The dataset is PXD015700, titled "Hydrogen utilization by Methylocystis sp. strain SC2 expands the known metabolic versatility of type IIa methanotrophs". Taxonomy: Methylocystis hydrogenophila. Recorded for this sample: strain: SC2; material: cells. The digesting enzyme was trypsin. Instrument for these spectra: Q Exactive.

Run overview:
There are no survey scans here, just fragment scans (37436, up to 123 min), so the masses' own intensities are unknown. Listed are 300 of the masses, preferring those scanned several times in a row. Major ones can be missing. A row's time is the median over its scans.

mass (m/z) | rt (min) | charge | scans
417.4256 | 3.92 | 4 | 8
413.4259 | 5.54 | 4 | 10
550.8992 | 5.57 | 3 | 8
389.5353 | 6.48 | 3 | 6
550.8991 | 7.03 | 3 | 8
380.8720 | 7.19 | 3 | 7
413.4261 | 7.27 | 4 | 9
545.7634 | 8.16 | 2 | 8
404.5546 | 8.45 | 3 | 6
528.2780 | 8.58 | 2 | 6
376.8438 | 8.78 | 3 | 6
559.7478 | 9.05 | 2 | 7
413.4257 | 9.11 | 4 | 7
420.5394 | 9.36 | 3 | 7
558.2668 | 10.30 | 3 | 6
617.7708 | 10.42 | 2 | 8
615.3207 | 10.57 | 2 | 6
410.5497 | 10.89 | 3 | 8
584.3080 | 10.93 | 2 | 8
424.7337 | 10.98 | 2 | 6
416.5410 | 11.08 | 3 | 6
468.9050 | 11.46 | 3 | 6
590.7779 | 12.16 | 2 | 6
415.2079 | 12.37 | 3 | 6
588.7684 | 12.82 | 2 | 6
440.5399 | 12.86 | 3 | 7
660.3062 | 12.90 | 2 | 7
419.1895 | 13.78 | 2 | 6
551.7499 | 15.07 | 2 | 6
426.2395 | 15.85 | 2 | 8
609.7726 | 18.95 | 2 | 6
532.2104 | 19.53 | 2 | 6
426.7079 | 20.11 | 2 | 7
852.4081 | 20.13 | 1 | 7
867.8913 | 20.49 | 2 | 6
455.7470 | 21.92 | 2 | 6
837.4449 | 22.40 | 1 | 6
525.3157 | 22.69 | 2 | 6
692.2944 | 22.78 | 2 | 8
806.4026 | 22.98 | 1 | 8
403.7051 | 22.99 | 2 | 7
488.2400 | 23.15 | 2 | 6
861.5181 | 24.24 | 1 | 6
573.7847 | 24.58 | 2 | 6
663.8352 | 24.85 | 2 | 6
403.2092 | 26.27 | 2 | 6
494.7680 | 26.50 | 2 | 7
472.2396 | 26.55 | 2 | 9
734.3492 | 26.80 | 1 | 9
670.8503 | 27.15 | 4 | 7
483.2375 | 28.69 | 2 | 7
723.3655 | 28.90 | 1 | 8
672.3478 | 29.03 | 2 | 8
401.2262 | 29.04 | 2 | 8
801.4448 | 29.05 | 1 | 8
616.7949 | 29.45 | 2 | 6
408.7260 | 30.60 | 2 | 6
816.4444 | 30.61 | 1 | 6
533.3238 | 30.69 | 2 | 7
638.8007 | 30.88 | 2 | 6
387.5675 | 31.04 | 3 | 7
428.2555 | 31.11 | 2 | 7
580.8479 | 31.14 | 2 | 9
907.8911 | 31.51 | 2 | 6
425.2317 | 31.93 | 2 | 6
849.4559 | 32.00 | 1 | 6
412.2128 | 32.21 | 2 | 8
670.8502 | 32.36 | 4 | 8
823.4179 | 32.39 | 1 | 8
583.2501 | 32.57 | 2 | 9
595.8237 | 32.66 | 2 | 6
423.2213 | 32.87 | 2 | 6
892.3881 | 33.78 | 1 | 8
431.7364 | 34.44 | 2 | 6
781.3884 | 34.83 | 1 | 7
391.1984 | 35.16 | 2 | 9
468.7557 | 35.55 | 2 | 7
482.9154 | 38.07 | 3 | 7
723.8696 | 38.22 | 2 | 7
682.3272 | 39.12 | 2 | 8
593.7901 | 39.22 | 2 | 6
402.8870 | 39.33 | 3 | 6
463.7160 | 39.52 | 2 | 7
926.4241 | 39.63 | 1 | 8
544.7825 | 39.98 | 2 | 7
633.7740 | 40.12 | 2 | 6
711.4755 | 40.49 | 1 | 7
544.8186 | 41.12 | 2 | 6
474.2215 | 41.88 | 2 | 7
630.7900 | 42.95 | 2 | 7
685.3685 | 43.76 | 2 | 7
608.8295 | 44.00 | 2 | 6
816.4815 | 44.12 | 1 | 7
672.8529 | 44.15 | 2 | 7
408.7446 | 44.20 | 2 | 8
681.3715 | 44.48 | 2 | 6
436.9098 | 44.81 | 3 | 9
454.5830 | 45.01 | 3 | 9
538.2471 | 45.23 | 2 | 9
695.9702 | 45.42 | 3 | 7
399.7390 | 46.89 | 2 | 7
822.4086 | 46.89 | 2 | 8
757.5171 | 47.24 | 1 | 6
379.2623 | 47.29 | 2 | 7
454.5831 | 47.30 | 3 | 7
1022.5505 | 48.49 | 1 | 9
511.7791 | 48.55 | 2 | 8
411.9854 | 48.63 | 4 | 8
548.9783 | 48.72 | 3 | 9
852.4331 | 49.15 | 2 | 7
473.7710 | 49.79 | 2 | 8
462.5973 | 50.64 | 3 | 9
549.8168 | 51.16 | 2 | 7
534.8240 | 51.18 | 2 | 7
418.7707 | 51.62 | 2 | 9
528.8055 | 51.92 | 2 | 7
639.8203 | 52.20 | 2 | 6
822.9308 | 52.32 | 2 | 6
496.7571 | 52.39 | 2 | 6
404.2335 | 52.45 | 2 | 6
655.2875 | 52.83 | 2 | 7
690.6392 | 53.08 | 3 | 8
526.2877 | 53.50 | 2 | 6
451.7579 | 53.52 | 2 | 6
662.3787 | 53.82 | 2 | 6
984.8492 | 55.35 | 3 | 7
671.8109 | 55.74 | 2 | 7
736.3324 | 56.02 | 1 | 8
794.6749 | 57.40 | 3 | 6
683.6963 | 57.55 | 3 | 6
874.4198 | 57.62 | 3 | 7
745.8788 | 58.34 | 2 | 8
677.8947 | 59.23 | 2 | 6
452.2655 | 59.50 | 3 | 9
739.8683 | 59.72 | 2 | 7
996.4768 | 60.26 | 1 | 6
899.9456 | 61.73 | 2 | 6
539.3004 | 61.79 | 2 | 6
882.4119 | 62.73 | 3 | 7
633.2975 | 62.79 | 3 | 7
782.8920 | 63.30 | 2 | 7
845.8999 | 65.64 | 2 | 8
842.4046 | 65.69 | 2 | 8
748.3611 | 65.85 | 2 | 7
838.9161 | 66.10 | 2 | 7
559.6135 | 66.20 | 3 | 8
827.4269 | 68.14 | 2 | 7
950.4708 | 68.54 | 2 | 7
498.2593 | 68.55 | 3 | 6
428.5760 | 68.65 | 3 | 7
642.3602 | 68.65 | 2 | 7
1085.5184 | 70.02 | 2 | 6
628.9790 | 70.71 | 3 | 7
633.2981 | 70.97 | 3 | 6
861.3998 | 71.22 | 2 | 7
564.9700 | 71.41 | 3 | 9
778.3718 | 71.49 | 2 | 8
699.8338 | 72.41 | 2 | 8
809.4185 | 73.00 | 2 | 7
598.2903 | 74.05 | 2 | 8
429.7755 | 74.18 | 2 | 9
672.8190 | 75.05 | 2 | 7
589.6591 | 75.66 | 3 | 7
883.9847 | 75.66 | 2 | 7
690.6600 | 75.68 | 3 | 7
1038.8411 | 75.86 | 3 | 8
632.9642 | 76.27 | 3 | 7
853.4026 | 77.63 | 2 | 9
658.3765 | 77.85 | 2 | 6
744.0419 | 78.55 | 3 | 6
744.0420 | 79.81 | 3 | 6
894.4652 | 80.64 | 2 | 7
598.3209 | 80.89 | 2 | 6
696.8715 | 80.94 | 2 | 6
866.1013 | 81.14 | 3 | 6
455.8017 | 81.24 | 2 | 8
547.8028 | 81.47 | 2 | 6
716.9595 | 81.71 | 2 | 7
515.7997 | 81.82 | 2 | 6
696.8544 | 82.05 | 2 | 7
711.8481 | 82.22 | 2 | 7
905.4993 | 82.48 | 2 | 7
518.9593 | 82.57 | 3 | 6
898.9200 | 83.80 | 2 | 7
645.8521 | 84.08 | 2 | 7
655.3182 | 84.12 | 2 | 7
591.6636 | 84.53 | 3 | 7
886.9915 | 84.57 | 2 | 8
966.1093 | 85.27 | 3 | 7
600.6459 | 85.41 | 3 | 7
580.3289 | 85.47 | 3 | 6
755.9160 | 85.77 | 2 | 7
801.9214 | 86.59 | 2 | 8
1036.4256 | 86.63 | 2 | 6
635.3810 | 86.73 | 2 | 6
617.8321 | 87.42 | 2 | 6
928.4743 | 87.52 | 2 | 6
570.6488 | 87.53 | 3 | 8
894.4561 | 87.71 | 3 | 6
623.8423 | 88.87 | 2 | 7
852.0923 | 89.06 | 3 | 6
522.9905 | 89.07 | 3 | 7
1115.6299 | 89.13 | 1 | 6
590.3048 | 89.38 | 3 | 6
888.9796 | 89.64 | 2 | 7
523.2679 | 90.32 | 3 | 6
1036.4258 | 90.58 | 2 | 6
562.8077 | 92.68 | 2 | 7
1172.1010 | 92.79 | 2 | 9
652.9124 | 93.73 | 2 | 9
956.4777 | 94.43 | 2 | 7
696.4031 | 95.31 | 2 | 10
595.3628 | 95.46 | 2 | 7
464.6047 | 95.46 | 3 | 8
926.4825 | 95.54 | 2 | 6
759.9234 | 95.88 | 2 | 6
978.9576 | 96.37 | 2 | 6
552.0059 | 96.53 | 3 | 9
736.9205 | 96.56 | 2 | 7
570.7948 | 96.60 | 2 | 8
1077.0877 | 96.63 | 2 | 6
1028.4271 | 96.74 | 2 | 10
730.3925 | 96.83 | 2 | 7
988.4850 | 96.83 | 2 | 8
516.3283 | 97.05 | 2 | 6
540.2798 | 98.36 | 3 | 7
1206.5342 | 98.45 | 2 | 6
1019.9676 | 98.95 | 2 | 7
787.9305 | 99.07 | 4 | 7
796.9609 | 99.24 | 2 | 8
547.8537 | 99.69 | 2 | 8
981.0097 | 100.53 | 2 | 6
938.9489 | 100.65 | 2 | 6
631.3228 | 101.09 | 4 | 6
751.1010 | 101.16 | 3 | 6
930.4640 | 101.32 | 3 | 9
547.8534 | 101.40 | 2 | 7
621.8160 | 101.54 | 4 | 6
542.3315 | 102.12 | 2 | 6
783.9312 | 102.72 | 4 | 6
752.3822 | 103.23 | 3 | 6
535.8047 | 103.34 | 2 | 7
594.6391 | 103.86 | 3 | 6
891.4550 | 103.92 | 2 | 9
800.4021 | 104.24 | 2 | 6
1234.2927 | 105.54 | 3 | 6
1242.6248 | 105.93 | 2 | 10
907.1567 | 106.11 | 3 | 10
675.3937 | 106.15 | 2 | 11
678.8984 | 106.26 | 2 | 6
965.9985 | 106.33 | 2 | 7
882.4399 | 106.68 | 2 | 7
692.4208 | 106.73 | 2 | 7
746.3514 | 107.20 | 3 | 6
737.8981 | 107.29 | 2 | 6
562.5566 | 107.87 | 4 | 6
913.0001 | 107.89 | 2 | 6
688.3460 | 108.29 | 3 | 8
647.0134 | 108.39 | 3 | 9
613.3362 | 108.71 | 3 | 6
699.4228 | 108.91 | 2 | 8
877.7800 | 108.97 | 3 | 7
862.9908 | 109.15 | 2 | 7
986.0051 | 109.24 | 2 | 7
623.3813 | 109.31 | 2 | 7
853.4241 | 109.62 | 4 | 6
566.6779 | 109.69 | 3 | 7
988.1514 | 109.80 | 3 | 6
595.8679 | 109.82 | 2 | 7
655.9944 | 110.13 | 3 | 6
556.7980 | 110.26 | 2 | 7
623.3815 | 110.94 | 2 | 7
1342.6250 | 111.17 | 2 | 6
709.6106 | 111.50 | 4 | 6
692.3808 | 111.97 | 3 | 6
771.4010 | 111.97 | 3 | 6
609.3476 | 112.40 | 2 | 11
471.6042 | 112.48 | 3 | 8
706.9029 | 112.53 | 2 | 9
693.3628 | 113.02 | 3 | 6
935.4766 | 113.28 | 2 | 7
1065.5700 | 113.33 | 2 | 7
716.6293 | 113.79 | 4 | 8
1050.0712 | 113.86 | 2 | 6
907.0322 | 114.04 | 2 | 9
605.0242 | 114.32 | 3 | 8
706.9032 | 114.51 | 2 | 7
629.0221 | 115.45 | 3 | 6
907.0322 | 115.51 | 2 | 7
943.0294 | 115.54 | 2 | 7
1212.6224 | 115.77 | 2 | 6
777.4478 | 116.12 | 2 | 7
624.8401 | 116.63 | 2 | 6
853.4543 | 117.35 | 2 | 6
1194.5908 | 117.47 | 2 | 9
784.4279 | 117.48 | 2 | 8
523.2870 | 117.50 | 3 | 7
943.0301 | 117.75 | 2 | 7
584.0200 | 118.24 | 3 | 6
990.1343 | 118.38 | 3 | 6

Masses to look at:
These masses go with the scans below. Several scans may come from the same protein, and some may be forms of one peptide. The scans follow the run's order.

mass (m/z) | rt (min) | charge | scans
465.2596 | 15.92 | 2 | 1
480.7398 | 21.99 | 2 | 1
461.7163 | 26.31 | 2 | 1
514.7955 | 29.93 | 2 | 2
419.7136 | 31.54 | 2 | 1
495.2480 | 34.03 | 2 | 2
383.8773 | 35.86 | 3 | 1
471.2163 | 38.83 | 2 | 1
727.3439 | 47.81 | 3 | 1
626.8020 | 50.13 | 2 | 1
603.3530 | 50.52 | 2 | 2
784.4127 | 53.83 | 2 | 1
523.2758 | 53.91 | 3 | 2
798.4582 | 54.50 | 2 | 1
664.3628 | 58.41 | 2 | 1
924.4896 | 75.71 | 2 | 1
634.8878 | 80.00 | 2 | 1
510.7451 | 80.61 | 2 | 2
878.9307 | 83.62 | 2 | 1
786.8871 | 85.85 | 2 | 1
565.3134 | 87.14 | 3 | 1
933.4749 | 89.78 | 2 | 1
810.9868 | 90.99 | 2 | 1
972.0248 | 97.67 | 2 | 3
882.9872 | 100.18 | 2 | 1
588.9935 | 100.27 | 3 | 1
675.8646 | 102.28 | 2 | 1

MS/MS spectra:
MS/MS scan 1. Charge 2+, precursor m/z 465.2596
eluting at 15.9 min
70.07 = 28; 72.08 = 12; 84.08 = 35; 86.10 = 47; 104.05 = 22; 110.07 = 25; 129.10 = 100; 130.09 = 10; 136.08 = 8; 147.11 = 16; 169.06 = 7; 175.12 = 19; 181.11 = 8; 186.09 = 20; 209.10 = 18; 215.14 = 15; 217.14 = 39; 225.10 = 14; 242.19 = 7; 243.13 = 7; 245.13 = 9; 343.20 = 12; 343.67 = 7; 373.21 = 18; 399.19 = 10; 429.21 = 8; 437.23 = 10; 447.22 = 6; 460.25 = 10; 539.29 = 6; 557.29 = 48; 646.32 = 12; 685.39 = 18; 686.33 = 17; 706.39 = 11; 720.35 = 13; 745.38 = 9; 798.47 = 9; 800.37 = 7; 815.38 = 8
Match: MLKPSPEK - 0.99
Explained peaks:
ion	m/z
y1-H2O	129.10
y5	557.29
imm. L/I	86.10
a2	217.14
imm. K-NH3	84.08
imm. P	70.07
imm. M	104.05
y6	685.39
y3	373.21
y1	147.11
y6++	343.20
y1-NH3	130.09
y7	798.47
b2	245.13
internal LK	242.19
y5-H2O	539.29

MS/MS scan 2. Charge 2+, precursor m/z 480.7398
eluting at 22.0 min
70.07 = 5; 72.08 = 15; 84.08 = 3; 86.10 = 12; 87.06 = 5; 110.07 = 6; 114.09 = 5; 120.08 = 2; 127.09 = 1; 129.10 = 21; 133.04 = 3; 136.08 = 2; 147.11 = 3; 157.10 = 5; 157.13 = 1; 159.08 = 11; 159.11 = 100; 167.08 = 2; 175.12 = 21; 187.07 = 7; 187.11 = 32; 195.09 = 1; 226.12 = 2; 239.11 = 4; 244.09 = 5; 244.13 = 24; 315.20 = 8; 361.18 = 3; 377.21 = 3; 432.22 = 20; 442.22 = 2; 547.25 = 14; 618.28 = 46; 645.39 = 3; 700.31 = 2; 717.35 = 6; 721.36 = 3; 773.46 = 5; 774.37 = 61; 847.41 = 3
Match: SVGVADAADR - 0.99
Explained peaks:
ion	m/z
a2	159.11
y8	774.37
y6	618.28
b2	187.11
b3	244.13
internal VG-CO	129.10
y1	175.12
y4	432.22
imm. V	72.08
y5	547.25
internal AD-CO	159.08
internal AD	187.07
y7	717.35
internal VG	157.10
y3	361.18
b3-H2O	226.12

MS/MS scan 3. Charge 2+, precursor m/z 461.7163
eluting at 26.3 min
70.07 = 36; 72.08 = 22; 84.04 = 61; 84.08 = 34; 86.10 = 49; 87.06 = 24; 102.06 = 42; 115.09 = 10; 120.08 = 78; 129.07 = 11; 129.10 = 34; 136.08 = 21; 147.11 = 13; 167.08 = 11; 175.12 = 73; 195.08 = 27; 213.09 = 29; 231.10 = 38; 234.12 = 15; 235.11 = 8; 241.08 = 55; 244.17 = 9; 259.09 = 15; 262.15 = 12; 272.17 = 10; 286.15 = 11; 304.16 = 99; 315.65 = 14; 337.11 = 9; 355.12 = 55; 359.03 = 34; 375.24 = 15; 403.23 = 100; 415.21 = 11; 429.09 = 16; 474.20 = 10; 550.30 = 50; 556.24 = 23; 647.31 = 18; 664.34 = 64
Match: EENFVER - 0.99
Explained peaks:
ion	m/z
y3	403.23
y2	304.16
imm. F	120.08
y1	175.12
y5	664.34
imm. E-H2O	84.04
b3-H2O	355.12
b2-H2O	241.08
y4	550.30
a1	102.06
a2	231.10
imm. N	87.06
imm. V	72.08
y5-NH3	647.31
b2	259.09
y2-H2O	286.15

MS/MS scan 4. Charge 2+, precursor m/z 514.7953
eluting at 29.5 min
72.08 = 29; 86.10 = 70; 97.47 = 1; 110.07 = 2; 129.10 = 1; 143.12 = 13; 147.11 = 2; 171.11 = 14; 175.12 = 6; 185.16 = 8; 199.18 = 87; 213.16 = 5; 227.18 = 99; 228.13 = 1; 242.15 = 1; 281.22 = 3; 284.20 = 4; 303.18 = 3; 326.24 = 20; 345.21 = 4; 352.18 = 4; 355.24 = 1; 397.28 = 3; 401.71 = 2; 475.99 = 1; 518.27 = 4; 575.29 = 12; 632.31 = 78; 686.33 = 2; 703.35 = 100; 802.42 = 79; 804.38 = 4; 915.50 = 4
Match: LLVAGGSQGAR - 0.99
Explained peaks:
ion	m/z
y8	703.35
b2	227.18
a2	199.18
y9	802.42
y7	632.31
imm. L/I	86.10
imm. V	72.08
b3	326.24
internal VA	171.11
internal VA-CO	143.12
y6	575.29
internal LV-CO	185.16
y1	175.12
internal LV	213.16
y8++	352.18
internal LVA	284.20
y5	518.27
y10	915.50
b4	397.28
y3	303.18
y8-NH3	686.33
y9++	401.71
internal VAG	228.13

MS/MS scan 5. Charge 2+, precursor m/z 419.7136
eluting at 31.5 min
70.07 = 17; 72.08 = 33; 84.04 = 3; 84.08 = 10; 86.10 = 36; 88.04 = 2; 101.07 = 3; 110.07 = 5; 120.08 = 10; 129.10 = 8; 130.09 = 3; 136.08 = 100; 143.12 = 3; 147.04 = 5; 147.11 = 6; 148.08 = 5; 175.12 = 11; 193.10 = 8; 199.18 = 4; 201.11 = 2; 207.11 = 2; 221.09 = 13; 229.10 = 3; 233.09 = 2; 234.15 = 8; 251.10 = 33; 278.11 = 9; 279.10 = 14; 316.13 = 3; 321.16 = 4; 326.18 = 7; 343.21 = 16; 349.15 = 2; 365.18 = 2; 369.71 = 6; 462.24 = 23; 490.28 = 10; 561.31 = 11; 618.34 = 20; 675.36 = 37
Match: YGGAFPAR - 0.99
Explained peaks:
ion	m/z
imm. Y	136.08
y7	675.36
y6	618.34
imm. P	70.07
y3	343.21
b2	221.09
y1	175.12
y5	561.31
y4	490.28
imm. F	120.08
b3	278.11
a2	193.10
y3-NH3	326.18
a4	321.16
b4	349.15

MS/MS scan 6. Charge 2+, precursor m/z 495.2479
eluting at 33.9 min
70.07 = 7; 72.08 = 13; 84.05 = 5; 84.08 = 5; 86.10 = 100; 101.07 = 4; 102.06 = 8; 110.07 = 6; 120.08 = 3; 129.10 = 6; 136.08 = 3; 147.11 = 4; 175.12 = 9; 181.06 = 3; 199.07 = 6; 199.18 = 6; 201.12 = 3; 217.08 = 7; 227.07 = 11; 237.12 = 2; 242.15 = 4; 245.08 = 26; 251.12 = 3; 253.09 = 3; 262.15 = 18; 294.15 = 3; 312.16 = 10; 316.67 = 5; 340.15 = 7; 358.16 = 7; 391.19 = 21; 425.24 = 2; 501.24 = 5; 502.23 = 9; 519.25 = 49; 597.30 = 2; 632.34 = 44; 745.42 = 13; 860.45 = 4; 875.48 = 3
Match: EDILQESR - 0.99
Explained peaks:
ion	m/z
imm. L/I	86.10
y4	519.25
y5	632.34
b2	245.08
y3	391.19
y2	262.15
y6	745.42
b2-H2O	227.07
y4-NH3	502.23
y1	175.12
a1	102.06
b3	358.16
a2	217.08
b3-H2O	340.15
y4-H2O	501.24
imm. E-H2O	84.05
y5++	316.67
internal LQ	242.15
y7	860.45
imm. Q	101.07
y4-H2O++	251.12

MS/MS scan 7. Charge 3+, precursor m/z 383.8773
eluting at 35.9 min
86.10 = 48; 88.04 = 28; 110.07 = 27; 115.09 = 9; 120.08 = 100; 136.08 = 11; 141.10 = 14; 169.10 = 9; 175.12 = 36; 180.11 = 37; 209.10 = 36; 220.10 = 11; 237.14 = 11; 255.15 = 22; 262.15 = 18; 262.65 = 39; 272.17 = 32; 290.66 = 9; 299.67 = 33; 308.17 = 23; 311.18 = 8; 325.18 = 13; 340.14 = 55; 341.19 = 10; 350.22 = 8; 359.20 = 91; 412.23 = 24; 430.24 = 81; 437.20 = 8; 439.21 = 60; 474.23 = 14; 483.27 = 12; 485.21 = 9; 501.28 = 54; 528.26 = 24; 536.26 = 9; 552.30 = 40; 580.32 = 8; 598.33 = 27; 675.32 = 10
Match: AMHVIPAGTPR - 0.99
Explained peaks:
ion	m/z
y4	430.24
b4	439.21
b3	340.14
y5	501.28
imm. L/I	86.10
b5	552.30
y1	175.12
y6++	299.67
y2	272.17
y6	598.33
imm. H	110.07
y4-H2O	412.23
y2-NH3	255.15
internal PA-CO	141.10
b6++	325.18
y5-H2O	483.27
internal HV	237.14
y6-H2O++	290.66
internal PA	169.10
y6-H2O	580.32
internal HVI	350.22

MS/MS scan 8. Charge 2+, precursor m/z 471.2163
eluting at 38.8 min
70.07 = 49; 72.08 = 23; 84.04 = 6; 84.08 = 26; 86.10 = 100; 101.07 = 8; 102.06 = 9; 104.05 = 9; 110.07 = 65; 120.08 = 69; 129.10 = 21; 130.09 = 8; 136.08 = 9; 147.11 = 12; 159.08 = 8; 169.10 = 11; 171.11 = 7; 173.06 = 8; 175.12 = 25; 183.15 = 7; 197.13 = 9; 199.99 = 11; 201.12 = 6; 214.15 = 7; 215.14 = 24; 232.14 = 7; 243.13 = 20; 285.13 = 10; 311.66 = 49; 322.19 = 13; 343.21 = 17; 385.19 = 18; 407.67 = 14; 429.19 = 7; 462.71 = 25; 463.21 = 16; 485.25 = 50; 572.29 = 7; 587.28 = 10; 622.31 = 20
Match: GDFHYFR - 0.98
Explained peaks:
ion	m/z
imm. F	120.08
imm. H	110.07
y3	485.25
y4++	311.66
y1	175.12
y4	622.31
y5++	385.19
y2	322.19
internal FH	285.13
imm. Y	136.08
b2	173.06

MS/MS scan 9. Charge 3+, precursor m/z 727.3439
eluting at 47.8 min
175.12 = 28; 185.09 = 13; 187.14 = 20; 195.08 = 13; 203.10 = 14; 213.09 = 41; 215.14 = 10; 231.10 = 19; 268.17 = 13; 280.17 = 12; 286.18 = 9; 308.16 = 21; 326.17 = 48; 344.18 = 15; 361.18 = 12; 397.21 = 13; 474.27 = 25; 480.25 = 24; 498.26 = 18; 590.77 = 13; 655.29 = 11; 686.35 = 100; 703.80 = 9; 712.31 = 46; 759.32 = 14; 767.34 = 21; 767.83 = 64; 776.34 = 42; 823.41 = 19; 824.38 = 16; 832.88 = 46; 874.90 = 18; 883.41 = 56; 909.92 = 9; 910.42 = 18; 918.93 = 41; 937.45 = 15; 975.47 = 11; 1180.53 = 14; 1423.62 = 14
Match: ETLATLQNENENHPDLADR - 0.99
Explained peaks:
ion	m/z
y6	686.35
y13-NH3++	767.83
y15++	883.41
b3-H2O	326.17
y12++	712.31
y14++	832.88
y13++	776.34
y16++	918.93
b2-H2O	213.09
y1	175.12
y4	474.27
y13-H2O++	767.34
internal TL-CO	187.14
y7	823.41
b2	231.10
b5-H2O	498.26
b16++	910.42
y15-NH3++	874.90
y8	937.45
b3	344.18
a2	203.10
y10	1180.53
y12	1423.62
y10++	590.77
b4-H2O	397.21
internal TLA-H2O	268.17
y3	361.18
y11++	655.29
y17++	975.47
internal TL	215.14
internal TLA	286.18
y12-NH3++	703.80
y16-H2O++	909.92

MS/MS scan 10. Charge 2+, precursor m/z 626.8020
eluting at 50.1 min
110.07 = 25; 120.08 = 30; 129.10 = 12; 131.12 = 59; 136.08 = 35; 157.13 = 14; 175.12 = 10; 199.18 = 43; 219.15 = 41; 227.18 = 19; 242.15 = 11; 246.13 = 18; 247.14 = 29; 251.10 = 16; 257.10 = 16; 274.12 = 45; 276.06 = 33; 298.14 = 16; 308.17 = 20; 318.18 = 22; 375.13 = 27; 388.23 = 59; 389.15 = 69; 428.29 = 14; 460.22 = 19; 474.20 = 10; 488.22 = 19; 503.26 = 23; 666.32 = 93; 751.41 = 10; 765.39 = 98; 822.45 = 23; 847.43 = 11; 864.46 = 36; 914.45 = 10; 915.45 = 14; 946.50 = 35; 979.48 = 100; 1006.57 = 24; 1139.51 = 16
Match: LC(cam)DVVYDGVGR - 0.99
Explained peaks:
ion	m/z
y9	979.48
y7	765.39
y6	666.32
b3	389.15
y4	388.23
b2	274.12
y8	864.46
imm. Y	136.08
internal C(cam)D	276.06
internal C(cam)DV	375.13
y5	503.26
a4	460.22
b4	488.22
a2	246.13
y10	1139.51
y8-NH3	847.43
y1	175.12
internal C(cam)DVV	474.20

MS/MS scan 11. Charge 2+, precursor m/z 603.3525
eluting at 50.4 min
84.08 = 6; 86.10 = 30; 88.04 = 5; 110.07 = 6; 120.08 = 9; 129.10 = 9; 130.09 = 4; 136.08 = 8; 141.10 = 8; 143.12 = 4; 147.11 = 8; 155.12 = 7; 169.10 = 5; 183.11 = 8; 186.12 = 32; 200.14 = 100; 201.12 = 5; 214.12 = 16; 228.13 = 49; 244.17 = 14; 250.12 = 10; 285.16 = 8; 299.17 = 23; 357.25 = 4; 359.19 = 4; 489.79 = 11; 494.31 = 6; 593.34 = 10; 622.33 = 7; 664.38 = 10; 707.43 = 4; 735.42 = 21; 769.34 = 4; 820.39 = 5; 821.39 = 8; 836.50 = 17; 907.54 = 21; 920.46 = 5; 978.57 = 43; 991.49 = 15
Match: NIAAGSVVHLPK - 0.99
Explained peaks:
ion	m/z
a2	200.14
b2	228.13
y10	978.57
imm. L/I	86.10
b3	299.17
y9	907.54
y8	836.50
y2	244.17
y10++	489.79
y1-H2O	129.10
y1	147.11
y4	494.31
imm. H	110.07
imm. K-NH3	84.08
y3	357.25
y1-NH3	130.09

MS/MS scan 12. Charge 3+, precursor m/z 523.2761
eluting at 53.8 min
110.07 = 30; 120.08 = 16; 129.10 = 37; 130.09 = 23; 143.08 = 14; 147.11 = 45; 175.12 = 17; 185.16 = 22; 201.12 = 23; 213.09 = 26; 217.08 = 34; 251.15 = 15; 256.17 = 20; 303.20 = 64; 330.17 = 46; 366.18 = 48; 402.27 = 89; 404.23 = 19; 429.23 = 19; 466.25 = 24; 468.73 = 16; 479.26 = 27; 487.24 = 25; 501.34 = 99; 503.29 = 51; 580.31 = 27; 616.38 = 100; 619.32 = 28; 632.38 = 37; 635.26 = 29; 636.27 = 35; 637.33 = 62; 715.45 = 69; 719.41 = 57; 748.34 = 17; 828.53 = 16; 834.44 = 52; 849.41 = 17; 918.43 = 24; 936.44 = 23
Match: VEHLTGPDSMVVGVK - 0.99
Explained peaks:
ion	m/z
y5	501.34
y4	402.27
y3	303.20
b6	637.33
y7	719.41
y8	834.44
b3	366.18
y1	147.11
y6	632.38
y1-H2O	129.10
imm. H	110.07
b6-H2O	619.32
b5	580.31
b4	479.26
internal PD	213.09
b9-H2O	918.43
y9++	466.25
b9	936.44
a2	201.12
y1-NH3	130.09
internal VVG	256.17
b8	849.41
b9++	468.73
internal HL	251.15
Probably mixed in: TDIVIVSAAR, charge 2, m/z 522.81; its peaks: y1 175.12, b2 217.08, b3 330.17, y4 404.23, b4 429.23, y5 503.29, y6 616.38, y7 715.45, y8 828.53

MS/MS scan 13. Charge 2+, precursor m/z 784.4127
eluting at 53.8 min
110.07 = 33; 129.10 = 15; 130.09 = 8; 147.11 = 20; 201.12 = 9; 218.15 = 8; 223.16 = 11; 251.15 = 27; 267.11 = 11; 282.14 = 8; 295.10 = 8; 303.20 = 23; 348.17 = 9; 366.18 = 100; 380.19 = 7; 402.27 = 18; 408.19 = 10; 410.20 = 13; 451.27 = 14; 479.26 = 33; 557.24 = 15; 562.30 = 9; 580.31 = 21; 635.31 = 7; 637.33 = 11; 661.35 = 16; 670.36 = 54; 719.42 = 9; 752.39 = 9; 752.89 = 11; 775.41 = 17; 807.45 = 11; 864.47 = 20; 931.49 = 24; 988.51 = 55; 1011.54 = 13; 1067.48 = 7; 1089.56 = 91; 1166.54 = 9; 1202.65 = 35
The same neutral mass as scan 12, at another charge and at about the same time. The peaks in common include that scan's b3, b4, b5, b6, y1, y3, y4 and y7.
Match: VEHLTGPDSMVVGVK - 0.99
Explained peaks:
ion	m/z
b3	366.18
y11	1089.56
y10	988.51
y13++	670.36
y12	1202.65
imm. H	110.07
b4	479.26
internal HL	251.15
y9	931.49
y3	303.20
b5	580.31
y1	147.11
y4	402.27
precursor-H2O++	775.41
y13-H2O++	661.35
y1-H2O	129.10
a4	451.27
internal HL-CO	223.16
internal EH	267.11
b6	637.33
b5-H2O	562.30
y7	719.42
b11	1166.54
a2	201.12
b3-H2O	348.17
y1-NH3	130.09
b10	1067.48
internal EHL	380.19

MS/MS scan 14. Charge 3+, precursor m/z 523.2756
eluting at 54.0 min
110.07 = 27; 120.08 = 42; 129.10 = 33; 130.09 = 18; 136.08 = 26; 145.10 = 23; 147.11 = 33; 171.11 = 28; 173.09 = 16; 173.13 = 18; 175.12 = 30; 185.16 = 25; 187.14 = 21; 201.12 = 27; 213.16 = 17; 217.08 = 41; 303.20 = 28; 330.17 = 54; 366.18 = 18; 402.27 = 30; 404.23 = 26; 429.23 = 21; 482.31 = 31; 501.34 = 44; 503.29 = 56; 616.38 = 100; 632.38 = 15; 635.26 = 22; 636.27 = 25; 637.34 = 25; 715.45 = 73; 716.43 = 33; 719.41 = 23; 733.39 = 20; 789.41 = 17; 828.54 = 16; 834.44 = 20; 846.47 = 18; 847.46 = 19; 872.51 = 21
Same precursor as scan 12 and at about the same time. Shared peaks include scan 12's b6, y1, y3, y4, y5, y6, y7 and y8.
Match: VEHLTGPDSMVVGVK - 0.99
Explained peaks:
ion	m/z
y5	501.34
y1-H2O	129.10
y1	147.11
y4	402.27
y3	303.20
a2	201.12
imm. H	110.07
b6	637.34
y7	719.41
y8	834.44
b3	366.18
y1-NH3	130.09
y6	632.38
Probably mixed in: TDIVIVSAAR, charge 2, m/z 522.81; its peaks: y1 175.12, b2 217.08, b3 330.17, y4 404.23, b4 429.23, y5 503.29, y6 616.38, y7 715.45, y8 828.54

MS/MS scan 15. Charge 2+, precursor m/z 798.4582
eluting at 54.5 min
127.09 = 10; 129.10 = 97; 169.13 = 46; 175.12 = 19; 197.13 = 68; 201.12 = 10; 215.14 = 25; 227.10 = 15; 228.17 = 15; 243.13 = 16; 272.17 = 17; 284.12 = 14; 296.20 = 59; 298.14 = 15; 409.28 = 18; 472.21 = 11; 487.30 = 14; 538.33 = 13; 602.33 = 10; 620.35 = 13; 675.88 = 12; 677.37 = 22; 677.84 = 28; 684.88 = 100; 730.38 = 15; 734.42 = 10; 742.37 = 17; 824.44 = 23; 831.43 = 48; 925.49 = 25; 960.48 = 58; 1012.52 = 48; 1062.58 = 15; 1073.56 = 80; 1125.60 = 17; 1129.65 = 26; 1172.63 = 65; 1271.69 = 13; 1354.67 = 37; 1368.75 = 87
Match: KVPVVLETQDIQAR - 0.99
Explained peaks:
ion	m/z
y12++	684.88
y12	1368.75
y9	1073.56
internal VP	197.13
y10	1172.63
internal VPV	296.20
y8	960.48
y7	831.43
internal VP-CO	169.13
internal LE-CO	215.14
y1	175.12
internal PVVL	409.28
internal LE	243.13
b2	228.17
y6	730.38
y4	487.30
y11	1271.69
y5	602.33
y13++	734.42

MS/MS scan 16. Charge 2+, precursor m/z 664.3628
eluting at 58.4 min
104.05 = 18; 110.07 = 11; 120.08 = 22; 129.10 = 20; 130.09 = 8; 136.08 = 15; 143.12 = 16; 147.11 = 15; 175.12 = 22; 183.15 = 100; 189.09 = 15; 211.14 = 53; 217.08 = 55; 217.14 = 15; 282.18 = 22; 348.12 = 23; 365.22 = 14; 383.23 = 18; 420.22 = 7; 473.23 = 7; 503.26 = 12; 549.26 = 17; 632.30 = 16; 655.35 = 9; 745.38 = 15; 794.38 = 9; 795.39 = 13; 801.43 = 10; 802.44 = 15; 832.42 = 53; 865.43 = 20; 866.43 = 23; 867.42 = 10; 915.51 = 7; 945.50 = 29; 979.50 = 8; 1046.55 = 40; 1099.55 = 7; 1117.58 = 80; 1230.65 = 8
Match: PIATLSIEAQER - 0.99
Explained peaks:
ion	m/z
a2	183.15
y10	1117.58
b2	211.14
y7	832.42
y9	1046.55
y8	945.50
b3	282.18
y1	175.12
b4	383.23
y5	632.30
y6	745.38
b4-H2O	365.22
y4	503.26

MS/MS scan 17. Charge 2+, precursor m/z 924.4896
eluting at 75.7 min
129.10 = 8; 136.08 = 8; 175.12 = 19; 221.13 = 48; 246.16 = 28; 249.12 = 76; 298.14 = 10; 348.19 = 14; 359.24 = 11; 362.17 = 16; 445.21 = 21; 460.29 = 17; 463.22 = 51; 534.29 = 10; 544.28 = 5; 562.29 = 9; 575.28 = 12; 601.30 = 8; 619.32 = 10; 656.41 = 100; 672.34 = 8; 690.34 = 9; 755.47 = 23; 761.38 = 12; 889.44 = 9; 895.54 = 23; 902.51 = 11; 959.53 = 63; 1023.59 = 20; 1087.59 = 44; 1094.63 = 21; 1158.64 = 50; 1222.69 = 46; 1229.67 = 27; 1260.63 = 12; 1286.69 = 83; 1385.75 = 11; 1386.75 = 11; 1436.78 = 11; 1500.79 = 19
Match: TFVDVGAAQGM(ox)VPVTIAR - 0.99
Explained peaks:
ion	m/z
y6	656.41
y13	1286.69
b2	249.12
y9	959.53
b4	463.22
y11	1158.64
a2	221.13
y13-CH4SO	1222.69
y10	1087.59
y2	246.16
y12	1229.67
y9-CH4SO	895.54
y7	755.47
y11-CH4SO	1094.63
b4-H2O	445.21
y10-CH4SO	1023.59
y1	175.12
y15	1500.79
y4	460.29
internal FVD	362.17
b3	348.19
b8	761.38
y8	902.51
y14 iso1	1386.75
y15-CH4SO	1436.78
y14	1385.75
y3	359.24
a5	534.29
b6	619.32
b7	690.34
b5	562.29
b9	889.44
b7-H2O	672.34
b6-H2O	601.30
b5-H2O	544.28

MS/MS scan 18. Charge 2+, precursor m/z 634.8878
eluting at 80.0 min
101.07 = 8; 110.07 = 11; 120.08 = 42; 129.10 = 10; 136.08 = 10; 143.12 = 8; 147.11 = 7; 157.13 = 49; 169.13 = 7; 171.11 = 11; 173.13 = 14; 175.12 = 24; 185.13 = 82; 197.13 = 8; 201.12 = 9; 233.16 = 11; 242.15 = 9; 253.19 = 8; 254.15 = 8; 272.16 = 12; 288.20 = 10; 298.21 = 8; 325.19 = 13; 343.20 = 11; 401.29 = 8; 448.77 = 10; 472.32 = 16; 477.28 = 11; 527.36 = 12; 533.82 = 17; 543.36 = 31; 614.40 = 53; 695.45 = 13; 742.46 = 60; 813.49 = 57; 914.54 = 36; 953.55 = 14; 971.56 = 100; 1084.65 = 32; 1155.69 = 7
Match: LALGTAQAAALLR - 0.99
Explained peaks:
ion	m/z
y10	971.56
b2	185.13
y7	742.46
y8	813.49
y6	614.40
a2	157.13
y9	914.54
y11	1084.65
y5	543.36
y1	175.12
y11-H2O++	533.82
y4	472.32
y10-H2O	953.55
internal LGT	272.16
internal LG	171.11
y10-H2O++	477.28
internal ALGT	343.20
y2	288.20
y9-H2O++	448.77
internal ALG	242.15
internal LGT-H2O	254.15
internal LG-CO	143.12
imm. Q	101.07
b3	298.21
y3	401.29
y12	1155.69

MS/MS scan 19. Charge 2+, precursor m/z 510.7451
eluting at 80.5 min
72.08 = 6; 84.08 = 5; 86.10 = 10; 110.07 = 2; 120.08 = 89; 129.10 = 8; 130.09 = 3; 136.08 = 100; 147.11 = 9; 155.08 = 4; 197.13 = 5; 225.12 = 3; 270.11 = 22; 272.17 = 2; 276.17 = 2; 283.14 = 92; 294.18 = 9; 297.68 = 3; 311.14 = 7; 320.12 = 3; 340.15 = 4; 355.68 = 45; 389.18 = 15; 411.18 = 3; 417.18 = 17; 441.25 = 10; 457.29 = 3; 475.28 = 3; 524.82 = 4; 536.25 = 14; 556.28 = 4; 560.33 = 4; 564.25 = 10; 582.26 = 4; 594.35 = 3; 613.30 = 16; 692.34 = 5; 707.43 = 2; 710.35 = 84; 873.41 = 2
Match: FYPGDFFK - 0.99
Explained peaks:
ion	m/z
imm. Y	136.08
a2	283.14
imm. F	120.08
y6	710.35
y6++	355.68
internal PGD	270.11
internal PGDF	417.18
y5	613.30
internal PGDFF	564.25
y3	441.25
y1	147.11
y2	294.18
y1-H2O	129.10
b2	311.14
imm. K-NH3	84.08
y6-H2O	692.34
y4	556.28
internal PG	155.08
y1-NH3	130.09
internal GDF	320.12
y2-H2O	276.17
y7	873.41

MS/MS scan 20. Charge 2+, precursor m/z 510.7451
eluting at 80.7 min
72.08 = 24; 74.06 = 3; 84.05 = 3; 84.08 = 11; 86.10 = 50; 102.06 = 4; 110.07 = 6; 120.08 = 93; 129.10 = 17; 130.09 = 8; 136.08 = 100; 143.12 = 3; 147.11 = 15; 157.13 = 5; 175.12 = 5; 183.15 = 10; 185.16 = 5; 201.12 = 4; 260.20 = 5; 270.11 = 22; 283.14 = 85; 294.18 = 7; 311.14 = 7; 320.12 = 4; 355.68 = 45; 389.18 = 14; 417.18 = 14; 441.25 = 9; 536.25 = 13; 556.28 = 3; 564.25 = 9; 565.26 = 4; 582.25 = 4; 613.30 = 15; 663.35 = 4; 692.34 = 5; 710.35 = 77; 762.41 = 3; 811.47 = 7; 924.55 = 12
Same precursor as scan 19 and at about the same time. Shared peaks include that scan's b2, y1, y2, y3, y4, y5, y6 and y6++.
Match: FYPGDFFK - 0.99
Explained peaks:
ion	m/z
imm. Y	136.08
imm. F	120.08
a2	283.14
y6	710.35
y6++	355.68
internal PGD	270.11
y1-H2O	129.10
y5	613.30
y1	147.11
internal PGDF	417.18
imm. K-NH3	84.08
y3	441.25
internal PGDFF	564.25
y1-NH3	130.09
b2	311.14
y2	294.18
y6-H2O	692.34
internal GDF	320.12
y4	556.28

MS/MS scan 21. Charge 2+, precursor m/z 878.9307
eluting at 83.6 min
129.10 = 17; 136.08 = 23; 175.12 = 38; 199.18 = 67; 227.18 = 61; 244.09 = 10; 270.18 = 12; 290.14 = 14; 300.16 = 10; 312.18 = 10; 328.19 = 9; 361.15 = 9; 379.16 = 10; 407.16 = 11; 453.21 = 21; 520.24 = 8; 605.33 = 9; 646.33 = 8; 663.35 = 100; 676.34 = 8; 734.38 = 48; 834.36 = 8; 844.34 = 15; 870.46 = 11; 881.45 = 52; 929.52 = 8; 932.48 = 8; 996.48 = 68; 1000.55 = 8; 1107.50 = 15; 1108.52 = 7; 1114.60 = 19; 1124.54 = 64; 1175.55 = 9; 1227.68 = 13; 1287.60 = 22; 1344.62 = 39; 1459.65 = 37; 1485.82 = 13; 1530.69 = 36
Match: not identified

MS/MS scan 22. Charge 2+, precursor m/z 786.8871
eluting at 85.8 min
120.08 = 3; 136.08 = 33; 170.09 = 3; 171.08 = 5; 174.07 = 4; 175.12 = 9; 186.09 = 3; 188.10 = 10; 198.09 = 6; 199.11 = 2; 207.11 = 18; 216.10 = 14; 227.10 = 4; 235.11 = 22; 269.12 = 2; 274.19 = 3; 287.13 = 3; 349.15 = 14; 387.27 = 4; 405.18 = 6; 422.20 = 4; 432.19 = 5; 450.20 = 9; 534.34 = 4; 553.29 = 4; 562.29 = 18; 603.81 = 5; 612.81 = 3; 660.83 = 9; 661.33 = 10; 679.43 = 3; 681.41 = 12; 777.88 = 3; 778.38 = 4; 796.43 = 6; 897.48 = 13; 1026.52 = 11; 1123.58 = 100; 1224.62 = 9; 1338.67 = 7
Match: YANTPETDFFLVR - 0.99
Explained peaks:
ion	m/z
y9	1123.58
imm. Y	136.08
b2	235.11
a2	207.11
y9++	562.29
b3	349.15
internal NT	216.10
y7	897.48
y5	681.41
y8	1026.52
y11-NH3++	661.33
internal NT-CO	188.10
y10	1224.62
y11-H2O++	660.83
y1	175.12
b4	450.20
y11	1338.67
y6	796.43
internal NT-H2O	198.09
b4-H2O	432.19
y10-H2O++	603.81
y9-H2O++	553.29
precursor-NH3++	778.38
y3	387.27
internal PE	227.10
y4	534.34
a4	422.20
y10++	612.81
y2	274.19
internal ANT	287.13
imm. F	120.08
internal AN	186.09
precursor-H2O++	777.88
internal TP	199.11
internal ANT-H2O	269.12

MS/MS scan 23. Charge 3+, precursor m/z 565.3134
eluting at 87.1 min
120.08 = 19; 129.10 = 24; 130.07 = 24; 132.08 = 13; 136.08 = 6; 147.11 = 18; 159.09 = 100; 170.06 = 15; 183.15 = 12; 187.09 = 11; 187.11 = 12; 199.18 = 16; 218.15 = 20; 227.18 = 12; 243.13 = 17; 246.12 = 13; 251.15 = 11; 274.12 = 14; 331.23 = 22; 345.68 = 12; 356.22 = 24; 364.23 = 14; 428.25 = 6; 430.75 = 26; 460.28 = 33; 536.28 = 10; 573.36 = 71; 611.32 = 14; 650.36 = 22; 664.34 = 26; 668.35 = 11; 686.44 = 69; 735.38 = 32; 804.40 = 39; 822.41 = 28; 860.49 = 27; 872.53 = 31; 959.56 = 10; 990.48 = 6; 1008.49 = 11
Match: LIHGDQASWLIEIAK - 0.50 / LIHGDQASWLIELAK - 0.50
Explained peaks (best match):
ion	m/z
imm. W	159.09
y5	573.36
y6	686.44
b8-H2O	804.40
y4	460.28
b7	735.38
y7	872.53
b8	822.41
b6	664.34
y1-H2O	129.10
y3	331.23
y2	218.15
y1	147.11
internal IE	243.13
a2	199.18
b3	364.23
internal SW	274.12
internal SW-CO	246.12
b2	227.18
internal IH	251.15
b9	1008.49
b5	536.28
y8	959.56
b9-H2O	990.48
y7-NH3++	428.25

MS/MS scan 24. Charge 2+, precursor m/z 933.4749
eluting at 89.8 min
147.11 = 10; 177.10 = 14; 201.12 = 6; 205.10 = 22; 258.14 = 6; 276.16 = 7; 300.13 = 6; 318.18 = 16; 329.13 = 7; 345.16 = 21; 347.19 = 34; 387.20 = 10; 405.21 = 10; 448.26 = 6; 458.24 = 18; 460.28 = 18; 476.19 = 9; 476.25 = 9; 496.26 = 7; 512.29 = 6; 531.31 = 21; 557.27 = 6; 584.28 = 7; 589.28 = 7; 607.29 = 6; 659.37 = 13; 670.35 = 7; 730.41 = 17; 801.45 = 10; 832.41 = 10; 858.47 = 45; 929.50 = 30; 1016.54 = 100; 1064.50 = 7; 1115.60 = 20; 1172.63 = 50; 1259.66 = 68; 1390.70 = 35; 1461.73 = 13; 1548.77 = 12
Match: no peptide assigned

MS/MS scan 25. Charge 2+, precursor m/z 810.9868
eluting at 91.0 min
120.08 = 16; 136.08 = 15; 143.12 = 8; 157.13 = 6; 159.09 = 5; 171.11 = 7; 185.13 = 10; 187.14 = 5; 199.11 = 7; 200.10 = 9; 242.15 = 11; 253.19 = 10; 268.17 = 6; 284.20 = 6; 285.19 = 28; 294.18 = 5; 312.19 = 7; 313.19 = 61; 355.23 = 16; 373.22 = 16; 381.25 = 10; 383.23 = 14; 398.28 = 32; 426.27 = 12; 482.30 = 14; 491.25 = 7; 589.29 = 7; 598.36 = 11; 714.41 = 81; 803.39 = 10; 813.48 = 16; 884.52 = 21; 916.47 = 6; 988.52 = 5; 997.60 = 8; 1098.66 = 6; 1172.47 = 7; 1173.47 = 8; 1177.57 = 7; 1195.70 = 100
Match: IAAGLPTLAVPAALQSK - 0.98
Explained peaks:
ion	m/z
y12	1195.70
y7	714.41
b4	313.19
a5	398.28
a4	285.19
y9	884.52
y8	813.48
internal PTLA	383.23
internal PTLAV	482.30
b5	426.27
internal LQ	242.15
y12++	598.36
b2	185.13
internal LAVP	381.25
internal AAG	200.10
y10	997.60
internal GL-CO	143.12
internal GL	171.11
internal PT	199.11
internal LPT	312.19
y11	1098.66
internal LAV	284.20
internal GLP	268.17
a2	157.13
internal LPT-H2O	294.18

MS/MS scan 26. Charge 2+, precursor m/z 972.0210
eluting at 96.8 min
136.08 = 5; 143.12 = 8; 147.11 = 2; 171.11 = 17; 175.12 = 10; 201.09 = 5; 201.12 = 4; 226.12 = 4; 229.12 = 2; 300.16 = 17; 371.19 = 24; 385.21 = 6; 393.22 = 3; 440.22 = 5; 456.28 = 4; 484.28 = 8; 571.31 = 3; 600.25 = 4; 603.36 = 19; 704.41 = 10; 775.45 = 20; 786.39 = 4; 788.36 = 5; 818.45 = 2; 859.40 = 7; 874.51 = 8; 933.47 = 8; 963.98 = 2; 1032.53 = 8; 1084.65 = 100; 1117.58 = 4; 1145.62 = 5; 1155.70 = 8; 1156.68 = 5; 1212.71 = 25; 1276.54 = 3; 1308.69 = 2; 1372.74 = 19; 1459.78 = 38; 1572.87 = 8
Match: AVEALSC(cam)GAPLVATPLAFR - 0.99
Explained peaks:
ion	m/z
y10	1084.65
y14	1459.78
y12	1212.71
b4	371.19
y7	775.45
y5	603.36
y13	1372.74
b3	300.16
b2	171.11
y6	704.41
y1	175.12
y8	874.51
y11	1155.70
b5	484.28
a2	143.12
y15	1572.87
b9	859.40
b8	788.36
internal EA	201.09
internal GAP	226.12
a5	456.28
internal LS	201.12
b6	571.31
y3	393.22
internal VE	229.12

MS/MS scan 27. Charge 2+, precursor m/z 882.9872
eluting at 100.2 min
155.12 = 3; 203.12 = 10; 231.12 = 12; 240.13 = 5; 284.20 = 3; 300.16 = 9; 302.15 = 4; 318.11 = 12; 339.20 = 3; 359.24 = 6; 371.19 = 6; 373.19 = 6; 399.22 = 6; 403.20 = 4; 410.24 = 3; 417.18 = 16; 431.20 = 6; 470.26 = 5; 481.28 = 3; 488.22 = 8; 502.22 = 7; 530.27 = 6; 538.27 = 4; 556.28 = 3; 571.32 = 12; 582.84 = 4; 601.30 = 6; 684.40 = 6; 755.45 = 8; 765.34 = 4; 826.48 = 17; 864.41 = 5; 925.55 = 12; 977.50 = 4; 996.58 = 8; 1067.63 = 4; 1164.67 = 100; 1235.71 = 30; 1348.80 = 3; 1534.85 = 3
Match: VMADIAPAAVAALPDALR - 0.99
Explained peaks:
ion	m/z
y12	1164.67
y13	1235.71
y8	826.48
b4	417.18
y5	571.32
y9	925.55
internal MAD	318.11
b2	231.12
a2	203.12
internal ADI	300.16
y7	755.45
y10	996.58
internal MADI	431.20
y3	359.24
y6	684.40
b6	601.30
internal ADIA	371.19
b5	530.27
internal APA	240.13
b3	302.15
y12++	582.84
y11	1067.63
y14	1348.80
y16	1534.85
internal PAAV	339.20
internal PAAVA	410.24
internal PAAVAA	481.28

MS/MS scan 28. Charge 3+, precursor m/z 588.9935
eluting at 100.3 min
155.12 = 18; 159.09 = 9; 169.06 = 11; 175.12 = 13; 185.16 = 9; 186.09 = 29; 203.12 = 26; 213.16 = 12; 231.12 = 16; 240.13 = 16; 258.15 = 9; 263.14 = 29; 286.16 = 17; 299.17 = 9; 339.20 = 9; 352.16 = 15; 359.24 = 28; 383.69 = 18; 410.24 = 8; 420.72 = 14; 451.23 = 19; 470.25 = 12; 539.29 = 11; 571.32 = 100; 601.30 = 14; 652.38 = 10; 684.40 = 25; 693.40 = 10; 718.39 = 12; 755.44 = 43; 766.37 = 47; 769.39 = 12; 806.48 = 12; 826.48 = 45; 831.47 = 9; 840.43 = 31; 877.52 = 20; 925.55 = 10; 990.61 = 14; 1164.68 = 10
The same neutral mass as scan 27, at another charge and at about the same time. Shared peaks include that scan's b6, y3, y5, y6, y7, y8, y9 and y12.
Match: VMADIAPAAVAALPDALR - 0.99
Explained peaks:
ion	m/z
y5	571.32
y8	826.48
y7	755.44
b9	840.43
y3	359.24
a2	203.12
y6	684.40
y5++	286.16
b2	231.12
internal APA	240.13
b6	601.30
y1	175.12
b8	769.39
y9	925.55
y12	1164.68
internal PAAV	339.20
internal PAAVA	410.24

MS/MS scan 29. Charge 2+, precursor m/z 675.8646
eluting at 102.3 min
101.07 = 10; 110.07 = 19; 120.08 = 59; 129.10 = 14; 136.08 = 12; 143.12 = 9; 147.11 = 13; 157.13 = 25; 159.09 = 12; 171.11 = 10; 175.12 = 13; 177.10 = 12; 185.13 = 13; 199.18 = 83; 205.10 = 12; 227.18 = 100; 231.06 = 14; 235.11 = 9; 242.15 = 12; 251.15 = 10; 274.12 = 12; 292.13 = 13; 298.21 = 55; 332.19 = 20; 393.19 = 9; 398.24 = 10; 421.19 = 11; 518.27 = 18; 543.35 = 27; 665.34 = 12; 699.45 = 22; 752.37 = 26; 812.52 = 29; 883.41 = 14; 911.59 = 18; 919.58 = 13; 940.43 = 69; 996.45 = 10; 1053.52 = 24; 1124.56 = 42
Match: LLALGMSFWNAK - 0.99
Explained peaks:
ion	m/z
b2	227.18
a2	199.18
y8	940.43
imm. F	120.08
b3	298.21
y10	1124.56
y6	752.37
internal LA-CO	157.13
y9	1053.52
y3	332.19
y4	518.27
y1-H2O	129.10
y7	883.41
y1	147.11
internal LA	185.13
internal ALG	242.15
imm. W	159.09
y5	665.34
internal SFW	421.19
internal LG	171.11
internal LG-CO	143.12
internal SF	235.11

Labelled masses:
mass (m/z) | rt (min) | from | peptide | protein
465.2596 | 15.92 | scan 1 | MLKPSPEK | Methyltransferase (A0A3G8M5N3)
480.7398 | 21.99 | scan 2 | SVGVADAADR | murG
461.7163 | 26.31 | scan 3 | EENFVER | Quinone oxidoreductase (A0ABX6EKC2)
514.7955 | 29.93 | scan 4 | LLVAGGSQGAR | murG
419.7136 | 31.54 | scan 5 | YGGAFPAR | murG
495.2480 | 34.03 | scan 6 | EDILQESR | dksA
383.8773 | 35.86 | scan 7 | AMHVIPAGTPR | a variant or close relative of murG
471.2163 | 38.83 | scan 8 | GDFHYFR | Phenylalanine-4-hydroxylase (A0ABX6EJA1)
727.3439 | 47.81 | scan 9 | ETLATLQNENENHPDLADR | dksA
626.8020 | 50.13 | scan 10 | LC(cam)DVVYDGVGR | Quinone oxidoreductase (A0ABX6EKC2)
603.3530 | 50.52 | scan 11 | NIAAGSVVHLPK | Quinone oxidoreductase (A0ABX6EKC2)
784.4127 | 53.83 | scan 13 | VEHLTGPDSMVVGVK | Methyltransferase (A0A3G8M5N3)
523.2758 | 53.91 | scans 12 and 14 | VEHLTGPDSMVVGVK | Methyltransferase (A0A3G8M5N3)
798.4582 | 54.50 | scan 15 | KVPVVLETQDIQAR | Glycosyltransferase (A0ABX6EK20)
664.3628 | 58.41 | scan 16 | PIATLSIEAQER | dksA
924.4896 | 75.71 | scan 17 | TFVDVGAAQGM(ox)VPVTIAR | Methyltransferase (A0A3G8M5N3)
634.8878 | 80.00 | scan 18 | LALGTAQAAALLR | a variant or close relative of murG
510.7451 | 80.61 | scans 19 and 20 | FYPGDFFK | Methyltransferase (A0A3G8M5N3)
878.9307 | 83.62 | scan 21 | unknown | -
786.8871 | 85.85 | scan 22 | YANTPETDFFLVR | Methyltransferase (A0A3G8M5N3)
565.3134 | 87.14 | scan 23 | LIHGDQASWLIEIAK (I or L uncertain) | Glycosyltransferase (A0ABX6EK20)
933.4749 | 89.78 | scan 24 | unknown | -
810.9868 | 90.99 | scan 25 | IAAGLPTLAVPAALQSK | murG
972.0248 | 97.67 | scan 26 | AVEALSC(cam)GAPLVATPLAFR | Glycosyltransferase (A0ABX6EK20)
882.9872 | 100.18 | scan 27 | VMADIAPAAVAALPDALR | murG
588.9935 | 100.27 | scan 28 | VMADIAPAAVAALPDALR | murG
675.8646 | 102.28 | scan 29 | LLALGMSFWNAK | Methyltransferase (A0A3G8M5N3)

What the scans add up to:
- Scans 1, 12, 13, 14, 17, 19, 20, 22 and 29: 6 peptides of Methyltransferase (EHO51_08145, A0A3G8M5N3, Methylocystis rosea). These scans cover residues 1-20, 76-88, 171-188, 222-229 and 322-336 of its 336 residues.
- Scans 2, 4, 5, 7, 18, 25, 27 and 28: 7 peptides of UDP-N-acetylglucosamine--N-acetylmuramyl-(pentapeptide) pyrophosphoryl-undecaprenol N-acetylglucosamine transferase (murG, A0A3G8M802, Methylocystis rosea) or of its close relatives.
- Scans 3, 10 and 11: 3 peptides of Quinone oxidoreductase (F7D13_15005, A0ABX6EKC2, Methylocystis rosea). These scans cover residues 98-109, 192-198 and 207-217 of its 323 residues.
- Scans 6, 9 and 16: 3 peptides of RNA polymerase-binding transcription factor DksA (dksA, A0A3G8M4Q6, Methylocystis rosea). These scans cover residues 35-61 and 116-127 of its 138 residues.
- Scans 15, 23 and 26: 3 peptides of Glycosyltransferase (F7D13_14425, A0ABX6EK20, Methylocystis rosea). These scans cover residues 113-127, 162-175 and 334-352 of its 421 residues.